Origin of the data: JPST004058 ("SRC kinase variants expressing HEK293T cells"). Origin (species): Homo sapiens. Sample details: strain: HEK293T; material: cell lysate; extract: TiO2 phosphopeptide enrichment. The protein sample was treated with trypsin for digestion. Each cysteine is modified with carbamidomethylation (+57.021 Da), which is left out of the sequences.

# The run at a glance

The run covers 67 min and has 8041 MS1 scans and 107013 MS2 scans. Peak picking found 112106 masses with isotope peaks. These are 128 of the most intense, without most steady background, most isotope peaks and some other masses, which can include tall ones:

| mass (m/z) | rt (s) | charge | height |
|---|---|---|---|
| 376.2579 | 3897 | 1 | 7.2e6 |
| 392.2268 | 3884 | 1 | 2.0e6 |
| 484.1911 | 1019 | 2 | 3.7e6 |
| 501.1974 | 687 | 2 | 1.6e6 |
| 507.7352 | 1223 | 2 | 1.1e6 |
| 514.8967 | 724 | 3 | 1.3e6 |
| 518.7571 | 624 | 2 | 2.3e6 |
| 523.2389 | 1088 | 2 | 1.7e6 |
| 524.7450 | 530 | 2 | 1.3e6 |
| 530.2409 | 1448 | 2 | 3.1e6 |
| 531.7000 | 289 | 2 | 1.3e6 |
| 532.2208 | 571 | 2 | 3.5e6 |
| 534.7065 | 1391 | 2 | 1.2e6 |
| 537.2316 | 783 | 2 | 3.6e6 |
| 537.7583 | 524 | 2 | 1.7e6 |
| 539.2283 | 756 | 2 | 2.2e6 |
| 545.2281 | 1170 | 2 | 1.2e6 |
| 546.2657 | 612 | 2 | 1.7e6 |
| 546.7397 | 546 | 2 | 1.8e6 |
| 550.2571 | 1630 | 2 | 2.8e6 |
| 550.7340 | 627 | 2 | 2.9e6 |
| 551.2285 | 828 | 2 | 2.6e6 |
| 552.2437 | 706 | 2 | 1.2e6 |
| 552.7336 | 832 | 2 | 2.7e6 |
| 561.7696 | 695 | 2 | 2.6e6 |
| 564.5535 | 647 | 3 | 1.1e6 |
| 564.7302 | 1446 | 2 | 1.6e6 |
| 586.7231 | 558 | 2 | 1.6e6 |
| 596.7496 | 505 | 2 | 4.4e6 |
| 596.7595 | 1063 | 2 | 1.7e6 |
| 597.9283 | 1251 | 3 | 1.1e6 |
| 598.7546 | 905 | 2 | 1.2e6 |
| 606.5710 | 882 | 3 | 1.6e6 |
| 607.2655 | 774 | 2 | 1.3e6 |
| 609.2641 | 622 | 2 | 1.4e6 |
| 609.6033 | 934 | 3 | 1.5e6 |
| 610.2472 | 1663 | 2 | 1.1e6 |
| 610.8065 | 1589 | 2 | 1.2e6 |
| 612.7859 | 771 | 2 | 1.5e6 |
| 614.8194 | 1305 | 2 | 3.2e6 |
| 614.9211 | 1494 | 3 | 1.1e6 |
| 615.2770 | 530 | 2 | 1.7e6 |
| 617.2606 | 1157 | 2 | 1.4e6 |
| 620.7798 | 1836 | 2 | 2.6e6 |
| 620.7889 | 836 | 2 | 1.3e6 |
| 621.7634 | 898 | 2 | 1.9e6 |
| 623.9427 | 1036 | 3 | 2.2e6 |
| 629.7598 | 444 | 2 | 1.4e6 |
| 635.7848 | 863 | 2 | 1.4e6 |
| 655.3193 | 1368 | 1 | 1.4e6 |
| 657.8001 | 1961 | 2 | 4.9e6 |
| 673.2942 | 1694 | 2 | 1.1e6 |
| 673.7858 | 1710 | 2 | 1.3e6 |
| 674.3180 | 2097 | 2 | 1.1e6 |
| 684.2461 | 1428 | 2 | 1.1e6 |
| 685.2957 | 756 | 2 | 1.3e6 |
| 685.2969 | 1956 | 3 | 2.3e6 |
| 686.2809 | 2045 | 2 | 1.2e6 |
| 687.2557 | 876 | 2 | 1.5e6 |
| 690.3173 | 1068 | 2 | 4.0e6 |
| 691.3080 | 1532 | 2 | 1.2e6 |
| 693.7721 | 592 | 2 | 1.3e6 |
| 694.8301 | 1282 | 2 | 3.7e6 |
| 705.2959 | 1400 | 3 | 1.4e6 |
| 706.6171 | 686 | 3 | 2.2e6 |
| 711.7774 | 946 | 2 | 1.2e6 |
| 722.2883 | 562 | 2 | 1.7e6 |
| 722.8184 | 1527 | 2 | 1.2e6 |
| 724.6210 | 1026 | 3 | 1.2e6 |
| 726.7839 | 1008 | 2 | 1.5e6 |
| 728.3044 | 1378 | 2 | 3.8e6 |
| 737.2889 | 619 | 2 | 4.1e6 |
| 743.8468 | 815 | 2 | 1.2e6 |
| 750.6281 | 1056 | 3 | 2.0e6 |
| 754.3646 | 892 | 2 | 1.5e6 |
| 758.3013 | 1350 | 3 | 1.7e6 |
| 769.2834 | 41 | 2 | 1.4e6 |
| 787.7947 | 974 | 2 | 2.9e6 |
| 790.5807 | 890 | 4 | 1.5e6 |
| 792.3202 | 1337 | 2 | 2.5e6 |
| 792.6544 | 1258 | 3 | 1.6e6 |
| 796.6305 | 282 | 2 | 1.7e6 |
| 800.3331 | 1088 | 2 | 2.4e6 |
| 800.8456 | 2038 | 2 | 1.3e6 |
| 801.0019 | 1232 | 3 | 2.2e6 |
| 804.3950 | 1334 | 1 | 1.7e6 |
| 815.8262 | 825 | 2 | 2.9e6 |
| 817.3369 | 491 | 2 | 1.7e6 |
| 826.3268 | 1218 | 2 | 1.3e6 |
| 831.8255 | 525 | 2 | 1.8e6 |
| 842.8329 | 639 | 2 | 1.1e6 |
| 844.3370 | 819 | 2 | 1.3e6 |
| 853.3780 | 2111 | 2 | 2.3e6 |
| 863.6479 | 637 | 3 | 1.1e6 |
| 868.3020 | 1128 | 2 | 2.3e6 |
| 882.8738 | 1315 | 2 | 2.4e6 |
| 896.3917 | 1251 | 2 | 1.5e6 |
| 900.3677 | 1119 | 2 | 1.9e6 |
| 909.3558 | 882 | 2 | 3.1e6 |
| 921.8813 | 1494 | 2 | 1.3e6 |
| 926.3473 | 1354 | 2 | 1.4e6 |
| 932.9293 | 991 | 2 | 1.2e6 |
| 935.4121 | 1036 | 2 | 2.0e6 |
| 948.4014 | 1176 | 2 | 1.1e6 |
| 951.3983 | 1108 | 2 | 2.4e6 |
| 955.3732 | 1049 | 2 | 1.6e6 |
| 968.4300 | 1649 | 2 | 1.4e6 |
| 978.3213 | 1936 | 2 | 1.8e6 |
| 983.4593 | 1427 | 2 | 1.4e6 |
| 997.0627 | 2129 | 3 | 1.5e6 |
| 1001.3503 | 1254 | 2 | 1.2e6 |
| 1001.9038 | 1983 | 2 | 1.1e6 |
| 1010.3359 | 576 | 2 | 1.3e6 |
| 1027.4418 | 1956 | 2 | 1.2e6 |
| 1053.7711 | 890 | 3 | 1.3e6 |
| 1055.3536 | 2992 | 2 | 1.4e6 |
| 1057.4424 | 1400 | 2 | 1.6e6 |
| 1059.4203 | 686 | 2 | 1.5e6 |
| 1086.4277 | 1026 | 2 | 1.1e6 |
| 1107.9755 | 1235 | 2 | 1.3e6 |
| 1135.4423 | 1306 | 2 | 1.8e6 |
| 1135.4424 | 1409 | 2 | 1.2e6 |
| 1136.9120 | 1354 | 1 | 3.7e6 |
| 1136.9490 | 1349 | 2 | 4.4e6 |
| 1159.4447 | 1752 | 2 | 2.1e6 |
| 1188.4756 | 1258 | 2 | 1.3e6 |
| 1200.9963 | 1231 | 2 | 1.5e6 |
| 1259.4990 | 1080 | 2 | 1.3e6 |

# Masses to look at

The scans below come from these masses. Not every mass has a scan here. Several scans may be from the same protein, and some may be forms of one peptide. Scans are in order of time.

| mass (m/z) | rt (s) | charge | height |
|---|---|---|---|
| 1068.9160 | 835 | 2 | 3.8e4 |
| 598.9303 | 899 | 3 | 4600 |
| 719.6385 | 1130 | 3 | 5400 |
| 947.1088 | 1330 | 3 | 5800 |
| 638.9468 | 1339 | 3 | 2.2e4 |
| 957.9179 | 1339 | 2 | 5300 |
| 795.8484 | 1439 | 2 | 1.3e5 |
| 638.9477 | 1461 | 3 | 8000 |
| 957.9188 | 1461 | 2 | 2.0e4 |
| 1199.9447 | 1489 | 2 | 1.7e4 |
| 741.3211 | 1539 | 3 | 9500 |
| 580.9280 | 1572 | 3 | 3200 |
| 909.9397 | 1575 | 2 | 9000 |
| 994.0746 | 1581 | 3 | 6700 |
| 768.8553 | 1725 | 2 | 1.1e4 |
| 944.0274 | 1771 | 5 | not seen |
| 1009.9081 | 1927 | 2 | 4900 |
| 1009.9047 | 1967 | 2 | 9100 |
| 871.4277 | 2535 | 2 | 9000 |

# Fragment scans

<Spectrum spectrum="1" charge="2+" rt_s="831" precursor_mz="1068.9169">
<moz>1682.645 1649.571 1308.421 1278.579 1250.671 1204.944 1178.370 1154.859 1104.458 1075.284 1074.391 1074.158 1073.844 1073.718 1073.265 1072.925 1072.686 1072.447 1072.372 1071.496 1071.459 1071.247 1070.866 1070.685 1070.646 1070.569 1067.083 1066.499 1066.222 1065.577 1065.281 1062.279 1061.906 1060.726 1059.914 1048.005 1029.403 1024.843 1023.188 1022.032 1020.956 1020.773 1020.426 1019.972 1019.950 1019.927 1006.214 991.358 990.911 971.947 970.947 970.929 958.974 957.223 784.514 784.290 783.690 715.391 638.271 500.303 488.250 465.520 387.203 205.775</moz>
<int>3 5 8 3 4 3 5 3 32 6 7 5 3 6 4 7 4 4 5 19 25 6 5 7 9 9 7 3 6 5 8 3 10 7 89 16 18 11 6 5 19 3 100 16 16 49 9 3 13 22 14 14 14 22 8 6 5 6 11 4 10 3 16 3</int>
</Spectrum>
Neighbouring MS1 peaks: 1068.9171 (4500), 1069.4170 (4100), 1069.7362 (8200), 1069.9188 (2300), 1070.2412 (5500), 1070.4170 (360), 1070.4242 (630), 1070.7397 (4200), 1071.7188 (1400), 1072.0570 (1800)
Candidates, best first: {"AS[+79.9663]VRGSS[+79.9663]EEDEDARTPDR": 0.50, "ASVRGS[+79.9663]S[+79.9663]EEDEDARTPDR": 0.30}
Fragment matches (best match): y3 387.203 | y4 488.250 | b6 638.271 | y6 715.391 | precursor-98^2+ 1019.927 | precursor-98^2+ isotope 1020.426 | precursor-18^2+ 1059.914

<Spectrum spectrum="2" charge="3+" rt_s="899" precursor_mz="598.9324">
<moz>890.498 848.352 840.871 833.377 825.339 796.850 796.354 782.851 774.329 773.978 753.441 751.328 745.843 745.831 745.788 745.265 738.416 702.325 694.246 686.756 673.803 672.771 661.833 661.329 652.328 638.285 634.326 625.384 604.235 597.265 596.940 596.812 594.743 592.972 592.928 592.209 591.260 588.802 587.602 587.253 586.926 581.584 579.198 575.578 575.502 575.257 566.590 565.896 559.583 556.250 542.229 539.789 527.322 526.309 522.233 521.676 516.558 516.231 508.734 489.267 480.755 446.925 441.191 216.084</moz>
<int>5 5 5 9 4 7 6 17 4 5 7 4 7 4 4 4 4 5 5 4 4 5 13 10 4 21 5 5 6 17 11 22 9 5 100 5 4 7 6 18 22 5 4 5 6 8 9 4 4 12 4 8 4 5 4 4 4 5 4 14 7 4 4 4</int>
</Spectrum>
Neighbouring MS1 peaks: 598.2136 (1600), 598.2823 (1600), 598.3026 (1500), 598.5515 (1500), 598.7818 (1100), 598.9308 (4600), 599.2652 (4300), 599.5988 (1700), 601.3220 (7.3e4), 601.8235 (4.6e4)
Candidates, best first: {"ETY[+79.9663]ENTSHQVHTLR": 0.99}
Fragment matches: y8-17^2+ 480.755 | y8^2+ 489.267 | b8^2+ 521.676 | y12^3+ 522.233 | y4 526.309 | y9^2+ 539.789 | precursor-18^3+ 592.928 | y10^2+ 596.812 | y5 625.384 | y11-18^2+ 652.328 | y11^2+ 661.329 | y11^2+ isotope 661.833 | b12-17^2+ 745.788 | y6 753.441 | y12-17^2+ 774.329 | y12^2+ 782.851 | y13^2+ 833.377 | y7 890.498

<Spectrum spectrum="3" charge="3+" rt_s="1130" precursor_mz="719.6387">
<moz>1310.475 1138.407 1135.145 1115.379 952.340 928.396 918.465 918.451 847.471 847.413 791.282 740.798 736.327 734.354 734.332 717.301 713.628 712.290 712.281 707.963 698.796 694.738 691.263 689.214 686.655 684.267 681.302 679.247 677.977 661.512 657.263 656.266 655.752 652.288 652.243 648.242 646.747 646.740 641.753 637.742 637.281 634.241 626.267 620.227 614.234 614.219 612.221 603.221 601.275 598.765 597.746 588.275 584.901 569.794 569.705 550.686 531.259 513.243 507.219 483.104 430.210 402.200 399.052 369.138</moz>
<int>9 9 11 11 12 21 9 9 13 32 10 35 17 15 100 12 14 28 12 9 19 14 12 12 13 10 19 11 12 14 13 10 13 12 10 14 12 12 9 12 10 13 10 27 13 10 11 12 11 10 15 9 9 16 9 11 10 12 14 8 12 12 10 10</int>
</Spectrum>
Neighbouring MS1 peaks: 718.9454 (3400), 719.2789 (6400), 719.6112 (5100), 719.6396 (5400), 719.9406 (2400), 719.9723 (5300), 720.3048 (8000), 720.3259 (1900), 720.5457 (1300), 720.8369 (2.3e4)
Candidates, best first: {"TGRDTPEN[+0.9840]GET[+79.9663]AIGAENSEK": 0.90}
Fragment matches: b4 430.210 | b5-18 513.243 | b5 531.259 | b11^2+ 620.227 | b12-18^2+ 646.740 | b12^2+ 655.752 | b13^2+ 712.290 | precursor-18^3+ 713.628 | y7-17 717.301 | y7 734.332 | b14^2+ 740.798 | y8 847.413 | y9 918.451 | b12 1310.475

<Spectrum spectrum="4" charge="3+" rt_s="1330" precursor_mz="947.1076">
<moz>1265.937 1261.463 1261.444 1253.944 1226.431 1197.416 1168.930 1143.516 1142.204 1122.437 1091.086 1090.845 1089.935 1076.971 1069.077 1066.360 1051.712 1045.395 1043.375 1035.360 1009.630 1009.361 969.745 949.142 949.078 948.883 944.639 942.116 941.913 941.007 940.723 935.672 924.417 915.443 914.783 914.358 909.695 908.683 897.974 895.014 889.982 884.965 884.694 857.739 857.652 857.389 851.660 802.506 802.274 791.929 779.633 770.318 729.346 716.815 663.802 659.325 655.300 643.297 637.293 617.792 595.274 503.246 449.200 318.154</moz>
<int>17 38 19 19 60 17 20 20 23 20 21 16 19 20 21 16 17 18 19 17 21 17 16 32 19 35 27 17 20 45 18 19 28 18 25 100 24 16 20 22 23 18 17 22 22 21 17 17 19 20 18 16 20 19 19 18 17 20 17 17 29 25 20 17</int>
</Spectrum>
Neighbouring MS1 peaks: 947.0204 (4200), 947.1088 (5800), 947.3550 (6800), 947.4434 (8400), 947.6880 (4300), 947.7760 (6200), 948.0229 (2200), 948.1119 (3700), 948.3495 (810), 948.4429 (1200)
Candidates, best first: {"KIQQGEEEEKESS[+79.9663]GEIEAAPVTGTGR": 0.25, "KIQQGEEEEKES[+79.9663]SGEIEAAPVTGTGR": 0.20, "KIQQGEEEEKESSGEIEAAPVT[+79.9663]GTGR": 0.10}
Fragment matches (best match): b19^2+ 1076.971

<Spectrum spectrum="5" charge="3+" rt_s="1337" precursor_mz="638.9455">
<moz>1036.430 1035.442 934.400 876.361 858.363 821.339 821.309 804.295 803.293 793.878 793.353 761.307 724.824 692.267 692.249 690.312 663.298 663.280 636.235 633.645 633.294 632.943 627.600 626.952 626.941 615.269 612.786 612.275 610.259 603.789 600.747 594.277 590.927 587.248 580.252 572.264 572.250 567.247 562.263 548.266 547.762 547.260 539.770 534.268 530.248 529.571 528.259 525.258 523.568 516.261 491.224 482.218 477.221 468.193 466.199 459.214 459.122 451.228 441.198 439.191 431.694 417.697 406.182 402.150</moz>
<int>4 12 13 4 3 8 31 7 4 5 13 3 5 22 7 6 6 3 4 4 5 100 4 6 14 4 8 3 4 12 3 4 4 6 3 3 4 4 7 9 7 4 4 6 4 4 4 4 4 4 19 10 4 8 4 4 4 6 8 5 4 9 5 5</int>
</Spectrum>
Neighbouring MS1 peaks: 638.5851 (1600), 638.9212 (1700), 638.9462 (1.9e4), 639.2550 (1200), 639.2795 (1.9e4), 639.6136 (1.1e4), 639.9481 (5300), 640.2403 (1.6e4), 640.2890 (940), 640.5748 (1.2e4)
Candidates, best first: {"EAEHLYHTLESSY[+79.9663]QK": 0.90}
Fragment matches: y6-18^2+ 402.150 | b7-18^2+ 431.694 | internal AEHL 451.228 | b8-18^2+ 482.218 | b8^2+ 491.224 | b9^2+ 547.762 | b9^2+ isotope 548.266 | b5-18 562.263 | y13^3+ 572.250 | precursor-18^3+ 632.943 | b12-18^2+ 690.312 | y5 692.267 | y11^2+ 724.824 | y12^2+ 793.353 | y6-18 803.293 | y6-17 804.295 | y6 821.309 | b14-17^2+ 876.361 | y7 934.400 | y8 1035.442

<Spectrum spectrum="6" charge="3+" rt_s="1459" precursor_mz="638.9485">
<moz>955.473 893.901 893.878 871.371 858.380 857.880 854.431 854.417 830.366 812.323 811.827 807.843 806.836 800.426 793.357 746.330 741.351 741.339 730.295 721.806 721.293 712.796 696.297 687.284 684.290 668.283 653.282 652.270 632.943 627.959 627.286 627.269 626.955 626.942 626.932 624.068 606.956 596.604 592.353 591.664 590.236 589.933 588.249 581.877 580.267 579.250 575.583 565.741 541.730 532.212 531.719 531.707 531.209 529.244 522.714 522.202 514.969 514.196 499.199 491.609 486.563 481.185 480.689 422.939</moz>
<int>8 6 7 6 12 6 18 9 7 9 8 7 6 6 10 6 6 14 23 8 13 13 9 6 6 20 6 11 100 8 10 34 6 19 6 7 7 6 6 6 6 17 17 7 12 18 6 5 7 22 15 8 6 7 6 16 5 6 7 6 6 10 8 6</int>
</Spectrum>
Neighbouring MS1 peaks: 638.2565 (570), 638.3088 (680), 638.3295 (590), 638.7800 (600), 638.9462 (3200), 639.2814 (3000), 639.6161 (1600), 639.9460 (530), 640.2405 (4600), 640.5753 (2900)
Candidates, best first: {"EAEHLY[+79.9663]HTLESSYQK": 0.99}
Fragment matches: b7^2+ 480.689 | b8-18^2+ 522.202 | b8^2+ 531.209 | b8^2+ isotope 531.707 | b5 580.267 | precursor-18^3+ 632.943 | b10^2+ 652.270 | y10^2+ 668.283 | b12-18^2+ 730.295 | y6 741.339 | y12^2+ 793.357 | b13-18^2+ 811.827 | b13-18^2+ isotope 812.323 | y7 854.431 | y13^2+ 857.880 | y8 955.473

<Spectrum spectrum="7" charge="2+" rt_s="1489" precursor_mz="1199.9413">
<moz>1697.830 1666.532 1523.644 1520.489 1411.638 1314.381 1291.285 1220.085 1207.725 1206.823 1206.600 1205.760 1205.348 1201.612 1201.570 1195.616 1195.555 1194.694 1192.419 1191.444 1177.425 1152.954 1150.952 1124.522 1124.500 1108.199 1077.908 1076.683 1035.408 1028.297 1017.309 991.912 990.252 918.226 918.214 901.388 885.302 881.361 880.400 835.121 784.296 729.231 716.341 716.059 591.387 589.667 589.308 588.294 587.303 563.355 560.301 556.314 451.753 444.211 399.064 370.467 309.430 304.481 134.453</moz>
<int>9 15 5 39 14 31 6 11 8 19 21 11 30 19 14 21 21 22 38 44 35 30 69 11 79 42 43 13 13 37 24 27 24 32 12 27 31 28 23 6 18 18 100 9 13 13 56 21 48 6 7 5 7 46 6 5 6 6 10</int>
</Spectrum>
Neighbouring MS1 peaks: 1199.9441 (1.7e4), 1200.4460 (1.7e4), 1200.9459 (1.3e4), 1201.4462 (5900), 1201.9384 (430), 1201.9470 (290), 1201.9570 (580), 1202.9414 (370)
Candidates, best first: {"EDSCSGSDAGS[+79.9663]AAGSTYEPSPMR": 0.45, "EDSCSGS[+79.9663]DAGSAAGSTYEPSPMR": 0.20, "EDSCS[+79.9663]GSDAGSAAGSTYEPSPMR": 0.15, "EDS[+79.9663]CSGSDAGSAAGSTYEPSPMR": 0.05}
Fragment matches (best match): y5 587.303 | y6 716.341 | y21^2+ 1077.908 | y10 1124.500 | precursor-98^2+ 1150.952 | b13-98 1177.425 | precursor-17^2+ 1191.444 | y11 1195.555 | b14-18 1314.381 | b16 1520.489

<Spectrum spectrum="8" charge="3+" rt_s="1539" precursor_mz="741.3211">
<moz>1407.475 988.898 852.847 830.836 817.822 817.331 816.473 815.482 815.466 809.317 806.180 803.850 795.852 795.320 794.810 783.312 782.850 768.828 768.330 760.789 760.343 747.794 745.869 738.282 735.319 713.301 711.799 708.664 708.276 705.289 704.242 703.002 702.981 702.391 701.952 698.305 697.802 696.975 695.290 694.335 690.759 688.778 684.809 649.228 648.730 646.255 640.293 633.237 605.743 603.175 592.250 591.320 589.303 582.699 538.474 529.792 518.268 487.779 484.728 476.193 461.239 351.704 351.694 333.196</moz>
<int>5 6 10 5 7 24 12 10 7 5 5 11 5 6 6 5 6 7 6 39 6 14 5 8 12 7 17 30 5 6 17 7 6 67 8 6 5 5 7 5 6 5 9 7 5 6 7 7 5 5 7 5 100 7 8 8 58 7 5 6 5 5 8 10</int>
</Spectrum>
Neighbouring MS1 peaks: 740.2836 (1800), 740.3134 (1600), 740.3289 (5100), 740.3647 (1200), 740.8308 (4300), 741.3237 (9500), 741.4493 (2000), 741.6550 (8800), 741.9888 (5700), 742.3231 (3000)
Candidates, best first: {"S[+79.9663]RTS[+79.9663]VQTEDDQLIAGQSAR": 0.40, "S[+79.9663]RTSVQT[+79.9663]EDDQLIAGQSAR": 0.15, "S[+79.9663]RT[+79.9663]SVQTEDDQLIAGQSAR": 0.15, "SRTS[+79.9663]VQT[+79.9663]EDDQLIAGQSAR": 0.10}
Fragment matches (best match): y7^2+ 351.694 | y4 461.239 | b8-98^2+ 476.193 | y5 518.268 | y10^2+ 529.792 | b9^2+ 582.699 | y6 589.303 | y7 702.391 | b11^2+ 704.242 | precursor-98^3+ 708.664 | b12-98^2+ 711.799 | precursor-18^3+ 735.319 | b12^2+ 760.789 | b13-98^2+ 768.330 | b13-98^2+ isotope 768.828 | b14-98^2+ 803.850 | y8 815.466 | b13^2+ 817.331 | b14^2+ 852.847 | b17^2+ 988.898 | b11 1407.475

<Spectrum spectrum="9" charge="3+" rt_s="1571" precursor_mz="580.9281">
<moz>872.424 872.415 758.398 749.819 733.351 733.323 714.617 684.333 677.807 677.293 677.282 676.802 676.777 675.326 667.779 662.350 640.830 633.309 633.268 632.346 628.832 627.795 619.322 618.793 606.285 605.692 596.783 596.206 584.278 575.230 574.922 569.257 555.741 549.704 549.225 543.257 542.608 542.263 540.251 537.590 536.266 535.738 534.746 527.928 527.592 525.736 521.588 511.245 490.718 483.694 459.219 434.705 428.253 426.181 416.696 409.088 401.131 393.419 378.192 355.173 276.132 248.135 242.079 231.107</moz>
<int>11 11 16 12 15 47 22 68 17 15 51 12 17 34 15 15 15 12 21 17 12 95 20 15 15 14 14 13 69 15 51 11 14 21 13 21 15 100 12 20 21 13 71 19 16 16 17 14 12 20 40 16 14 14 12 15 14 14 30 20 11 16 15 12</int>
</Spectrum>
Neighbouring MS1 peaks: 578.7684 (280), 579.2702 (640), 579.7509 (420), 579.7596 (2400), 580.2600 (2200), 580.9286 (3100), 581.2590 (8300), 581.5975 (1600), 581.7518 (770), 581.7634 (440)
Candidates, best first: {"QFLSVAEDTS[+79.9663]DHRR": 0.65, "QFLSVAEDT[+79.9663]SDHRR": 0.25}
Fragment matches (best match): a2 248.135 | b2 276.132 | y6^2+ 426.181 | y7-98^2+ 434.705 | b4-17 459.219 | y7^2+ 483.694 | y9-98^2+ 534.746 | precursor-18^3+ 574.922 | y9-17^2+ 575.230 | y10-98^2+ 584.278 | y11-98^2+ 627.795 | y10^2+ 633.268 | y11-18^2+ 667.779 | y11^2+ 676.777 | y12-98^2+ 684.333 | y12^2+ 733.323 | b8-18 872.415

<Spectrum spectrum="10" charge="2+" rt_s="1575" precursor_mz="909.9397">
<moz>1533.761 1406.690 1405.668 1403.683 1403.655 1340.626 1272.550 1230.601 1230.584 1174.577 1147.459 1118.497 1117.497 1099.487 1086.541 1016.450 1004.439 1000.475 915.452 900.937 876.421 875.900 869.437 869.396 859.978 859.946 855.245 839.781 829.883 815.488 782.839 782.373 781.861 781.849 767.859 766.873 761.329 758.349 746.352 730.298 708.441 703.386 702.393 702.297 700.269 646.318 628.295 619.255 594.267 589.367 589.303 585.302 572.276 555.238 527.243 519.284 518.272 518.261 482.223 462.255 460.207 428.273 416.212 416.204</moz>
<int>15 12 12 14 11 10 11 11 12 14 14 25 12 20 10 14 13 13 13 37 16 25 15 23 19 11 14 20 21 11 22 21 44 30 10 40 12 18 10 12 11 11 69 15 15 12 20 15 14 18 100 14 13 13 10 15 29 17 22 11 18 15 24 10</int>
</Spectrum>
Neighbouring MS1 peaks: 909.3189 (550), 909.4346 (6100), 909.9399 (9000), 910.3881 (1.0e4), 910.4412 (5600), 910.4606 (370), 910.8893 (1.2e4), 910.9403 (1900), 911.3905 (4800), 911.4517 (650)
Candidates, best first: {"TSVQTEDDQLIAGQSAR": 0.90}
Fragment matches: b4 416.212 | y5 518.272 | y6-17 572.276 | y6 589.303 | b6-18 628.295 | y7 702.393 | b7 761.329 | y8 815.488 | precursor-18^2+ 900.937 | b10-18 1099.487 | b10 1117.497 | b11 1230.584 | b13-18 1340.626 | y13 1403.683

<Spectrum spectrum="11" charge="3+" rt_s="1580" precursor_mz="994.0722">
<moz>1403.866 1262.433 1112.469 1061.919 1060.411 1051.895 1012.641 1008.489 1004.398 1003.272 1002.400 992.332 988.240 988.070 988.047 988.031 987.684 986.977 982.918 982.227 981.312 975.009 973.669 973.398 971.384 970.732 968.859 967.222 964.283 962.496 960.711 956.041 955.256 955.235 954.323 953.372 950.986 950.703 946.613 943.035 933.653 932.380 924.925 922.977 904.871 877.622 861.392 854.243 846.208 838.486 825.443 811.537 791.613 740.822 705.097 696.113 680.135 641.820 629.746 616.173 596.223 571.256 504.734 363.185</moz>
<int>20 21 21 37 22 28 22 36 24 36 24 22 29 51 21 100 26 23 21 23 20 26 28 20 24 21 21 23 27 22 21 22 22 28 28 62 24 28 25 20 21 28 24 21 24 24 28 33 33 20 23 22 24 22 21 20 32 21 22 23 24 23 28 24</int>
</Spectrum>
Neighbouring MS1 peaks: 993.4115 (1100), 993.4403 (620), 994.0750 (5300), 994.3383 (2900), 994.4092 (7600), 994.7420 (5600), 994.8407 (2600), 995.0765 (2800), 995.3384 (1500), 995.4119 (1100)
Candidates, best first: {"ALEEGDGSVSGSS[+79.9663]PRSDIS[+79.9663]QPASQDGMR": 0.15, "ALEEGDGSVSGSSPRS[+79.9663]DIS[+79.9663]QPASQDGMR": 0.15, "ALEEGDGSVSGS[+79.9663]SPRSDIS[+79.9663]QPASQDGMR": 0.10, "ALEEGDGSVS[+79.9663]GSSPRSDIS[+79.9663]QPASQDGMR": 0.05}
Fragment matches (best match): y3 363.185 | y8 861.392 | precursor-18^3+ 988.070 | b20-17^2+ 1051.895 | b20^2+ 1060.411 | y19^2+ 1061.919

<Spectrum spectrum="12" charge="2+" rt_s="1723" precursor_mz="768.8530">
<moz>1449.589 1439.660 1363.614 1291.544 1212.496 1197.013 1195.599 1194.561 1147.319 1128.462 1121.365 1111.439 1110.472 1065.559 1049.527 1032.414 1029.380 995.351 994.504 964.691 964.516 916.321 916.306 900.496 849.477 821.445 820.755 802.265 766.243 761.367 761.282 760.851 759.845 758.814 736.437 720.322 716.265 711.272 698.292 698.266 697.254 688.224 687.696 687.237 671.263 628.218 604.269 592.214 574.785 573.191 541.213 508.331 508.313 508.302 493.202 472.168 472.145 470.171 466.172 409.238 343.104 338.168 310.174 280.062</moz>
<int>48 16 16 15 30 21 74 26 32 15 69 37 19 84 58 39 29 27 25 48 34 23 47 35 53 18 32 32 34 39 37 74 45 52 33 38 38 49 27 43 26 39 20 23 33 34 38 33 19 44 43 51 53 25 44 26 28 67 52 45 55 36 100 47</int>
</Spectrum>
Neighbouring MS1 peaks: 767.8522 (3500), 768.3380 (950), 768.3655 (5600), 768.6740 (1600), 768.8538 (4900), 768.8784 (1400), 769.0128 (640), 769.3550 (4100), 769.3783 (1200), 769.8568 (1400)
Candidates, best first: {"VY[+79.9663]ETDNNIVVYK": 0.95}
Fragment matches: y2 310.174 | b2 343.104 | y3 409.238 | b3 472.145 | y4 508.313 | b4 573.191 | b5 688.224 | precursor-18^2+ 759.845 | b6 802.265 | y7 849.477 | b7 916.306 | y8 964.516 | b8 1029.380 | y9 1065.559 | b9-18 1110.472 | b9-17 1111.439 | b9 1128.462

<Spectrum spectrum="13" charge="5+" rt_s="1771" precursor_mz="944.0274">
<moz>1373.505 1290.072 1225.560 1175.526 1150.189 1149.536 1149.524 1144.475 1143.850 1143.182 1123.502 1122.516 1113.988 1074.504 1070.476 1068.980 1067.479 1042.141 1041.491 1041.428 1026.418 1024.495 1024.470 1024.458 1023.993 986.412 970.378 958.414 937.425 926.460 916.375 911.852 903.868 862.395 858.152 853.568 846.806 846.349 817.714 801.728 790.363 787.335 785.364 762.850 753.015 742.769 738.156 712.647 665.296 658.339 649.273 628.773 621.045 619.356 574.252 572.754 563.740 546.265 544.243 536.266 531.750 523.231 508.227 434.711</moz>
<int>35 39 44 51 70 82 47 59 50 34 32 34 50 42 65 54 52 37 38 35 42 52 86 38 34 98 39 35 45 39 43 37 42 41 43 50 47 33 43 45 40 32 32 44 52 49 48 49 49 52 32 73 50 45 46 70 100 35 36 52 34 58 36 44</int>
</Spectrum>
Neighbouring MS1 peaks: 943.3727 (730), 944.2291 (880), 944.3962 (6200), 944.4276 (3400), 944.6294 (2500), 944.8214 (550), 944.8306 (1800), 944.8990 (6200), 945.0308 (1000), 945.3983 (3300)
Candidates, best first: none found

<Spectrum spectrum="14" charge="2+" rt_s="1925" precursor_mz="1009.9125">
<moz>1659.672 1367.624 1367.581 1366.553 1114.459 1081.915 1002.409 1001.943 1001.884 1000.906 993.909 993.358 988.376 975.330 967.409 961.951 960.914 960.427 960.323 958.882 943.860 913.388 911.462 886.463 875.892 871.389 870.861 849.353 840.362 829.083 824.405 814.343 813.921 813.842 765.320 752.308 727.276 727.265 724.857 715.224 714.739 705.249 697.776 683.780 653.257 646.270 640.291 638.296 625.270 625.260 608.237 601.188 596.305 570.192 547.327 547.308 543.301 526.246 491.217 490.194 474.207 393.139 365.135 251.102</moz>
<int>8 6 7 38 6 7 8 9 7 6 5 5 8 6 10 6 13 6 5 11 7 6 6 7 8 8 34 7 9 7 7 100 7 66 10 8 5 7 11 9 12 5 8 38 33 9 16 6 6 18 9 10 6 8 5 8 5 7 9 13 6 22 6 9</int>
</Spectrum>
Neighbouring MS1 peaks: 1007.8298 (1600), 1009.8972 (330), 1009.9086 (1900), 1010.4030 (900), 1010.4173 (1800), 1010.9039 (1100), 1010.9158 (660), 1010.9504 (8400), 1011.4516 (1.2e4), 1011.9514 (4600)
Candidates, best first: {"DYNPYPY[+79.9663]SDAINTYDK": 0.99}
Fragment matches: a2 251.102 | b3 393.139 | b4 490.194 | y4 526.246 | a5 625.260 | y5 640.291 | b5 653.257 | y11^2+ 683.780 | internal PY[+79.9663]SDAI 727.265 | y12^2+ 765.320 | y13^2+ 813.842 | y13^2+ isotope 814.343 | y7 824.405 | y14^2+ 870.861 | precursor-98^2+ 960.914 | b7-18 975.330 | precursor-18^2+ 1000.906 | y11 1366.553

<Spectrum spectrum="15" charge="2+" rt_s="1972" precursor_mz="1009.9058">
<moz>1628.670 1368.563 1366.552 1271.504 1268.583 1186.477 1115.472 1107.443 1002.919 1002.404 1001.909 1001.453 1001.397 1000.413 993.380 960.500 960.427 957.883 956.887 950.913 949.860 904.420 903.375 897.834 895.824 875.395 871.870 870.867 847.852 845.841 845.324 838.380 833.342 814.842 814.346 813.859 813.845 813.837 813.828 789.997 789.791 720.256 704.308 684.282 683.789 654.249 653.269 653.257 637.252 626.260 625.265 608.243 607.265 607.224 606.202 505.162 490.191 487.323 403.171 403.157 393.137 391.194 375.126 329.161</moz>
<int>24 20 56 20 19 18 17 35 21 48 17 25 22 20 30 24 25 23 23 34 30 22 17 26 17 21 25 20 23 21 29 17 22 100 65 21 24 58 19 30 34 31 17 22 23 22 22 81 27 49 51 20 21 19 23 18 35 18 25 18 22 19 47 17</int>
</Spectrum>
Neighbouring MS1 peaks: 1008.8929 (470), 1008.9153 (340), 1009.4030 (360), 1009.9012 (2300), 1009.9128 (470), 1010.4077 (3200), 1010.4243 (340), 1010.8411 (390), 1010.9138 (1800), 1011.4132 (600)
The same precursor as scan 14. A modification may sit on another residue here, which would move the fragments between the two sites. The peaks in common include that scan's b3, b4, b5, y11, y11^2+, y13^2+ and y14^2+.
Candidates, best first: {"DYNPYPYSDAINTY[+79.9663]DK": 0.85, "DYNPYPYSDAINT[+79.9663]YDK": 0.15}
Fragment matches (best match): b3-18 375.126 | b3 393.137 | b4 490.191 | y3 505.162 | a5 625.265 | y10-18^2+ 626.260 | b5 653.257 | y11^2+ 683.789 | y5 720.256 | y13^2+ 813.837 | y13^2+ isotope 814.346 | y13^2+ 2nd isotope 814.842 | y6 833.342 | y14^2+ 870.867 | b8 1000.413 | precursor-17^2+ 1001.397 | b10 1186.477 | y11 1366.552

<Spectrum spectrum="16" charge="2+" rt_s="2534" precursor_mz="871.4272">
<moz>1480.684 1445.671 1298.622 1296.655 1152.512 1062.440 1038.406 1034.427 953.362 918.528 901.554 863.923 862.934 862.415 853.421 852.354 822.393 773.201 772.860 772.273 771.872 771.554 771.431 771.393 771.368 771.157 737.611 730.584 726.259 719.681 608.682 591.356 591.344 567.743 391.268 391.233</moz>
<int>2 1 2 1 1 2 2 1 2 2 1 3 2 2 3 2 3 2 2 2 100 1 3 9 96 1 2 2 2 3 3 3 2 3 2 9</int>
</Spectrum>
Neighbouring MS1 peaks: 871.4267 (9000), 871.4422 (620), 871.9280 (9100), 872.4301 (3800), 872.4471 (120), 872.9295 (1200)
Candidates, best first: {"VTPPEGY[+79.9663]EVVTVFPK": 0.90}
Fragment matches: y3 391.233 | y5 591.344 | y13^2+ 771.368 | precursor-18^2+ 862.415 | y8 918.528 | b8 953.362 | b9-18 1034.427 | b13-18 1480.684

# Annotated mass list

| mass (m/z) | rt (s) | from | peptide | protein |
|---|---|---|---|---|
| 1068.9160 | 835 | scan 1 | AS[+79.9663]VRGSS[+79.9663]EEDEDARTPDR (site uncertain) | LEMD2 |
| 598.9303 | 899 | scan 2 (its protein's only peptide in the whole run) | ETY[+79.9663]ENTSHQVHTLR | FMNL3 (rests on one peptide) |
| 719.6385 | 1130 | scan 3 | TGRDTPEN[+0.9840]GET[+79.9663]AIGAENSEK | FNBP4 |
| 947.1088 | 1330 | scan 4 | KIQQGEEEEKESS[+79.9663]GEIEAAPVTGTGR (only a guess) | HEATR6, if the peptide is right |
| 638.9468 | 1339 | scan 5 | EAEHLYHTLESSY[+79.9663]QK | CLASP1 |
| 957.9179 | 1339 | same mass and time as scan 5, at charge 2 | EAEHLYHTLESSY[+79.9663]QK | CLASP1 |
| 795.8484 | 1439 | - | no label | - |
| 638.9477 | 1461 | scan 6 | EAEHLY[+79.9663]HTLESSYQK | CLASP1 |
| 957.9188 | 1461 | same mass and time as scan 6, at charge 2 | EAEHLY[+79.9663]HTLESSYQK | CLASP1 |
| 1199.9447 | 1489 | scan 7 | EDSCSGSDAGS[+79.9663]AAGSTYEPSPMR (site uncertain) | HEATR6 |
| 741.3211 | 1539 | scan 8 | S[+79.9663]RTS[+79.9663]VQTEDDQLIAGQSAR (only a guess) | CTNNA1 (or a close relative), if the peptide is right |
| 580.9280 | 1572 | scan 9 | QFLSVAEDTS[+79.9663]DHRR (site uncertain) | HEATR6 |
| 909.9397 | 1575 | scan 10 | TSVQTEDDQLIAGQSAR | CTNNA1 (or a close relative) |
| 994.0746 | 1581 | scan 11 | ALEEGDGSVSGSS[+79.9663]PRSDIS[+79.9663]QPASQDGMR (only a guess) | FNBP4, if the peptide is right |
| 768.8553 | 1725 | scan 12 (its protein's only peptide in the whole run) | VY[+79.9663]ETDNNIVVYK | PTS (rests on one peptide) |
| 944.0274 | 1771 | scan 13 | no label | - |
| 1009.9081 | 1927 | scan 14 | DYNPYPY[+79.9663]SDAINTYDK | CLASP1 |
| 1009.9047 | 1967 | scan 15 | DYNPYPYSDAINTY[+79.9663]DK (site uncertain) | CLASP1 |
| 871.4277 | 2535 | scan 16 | VTPPEGY[+79.9663]EVVTVFPK | PDLIM1 |

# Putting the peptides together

- Scans 5, 6, 14 and 15: 2 peptides of CLIP-associating protein 1 (CLASP1, Q7Z460). These scans cover residues 520-534 and 1263-1278 of its 1538 residues.
- Scans 7 and 9: 2 peptides of HEAT repeat-containing protein 6 (HEATR6, Q6AI08). These scans cover residues 490-503 and 666-688 of its 1181 residues. Scan 4 may belong here too.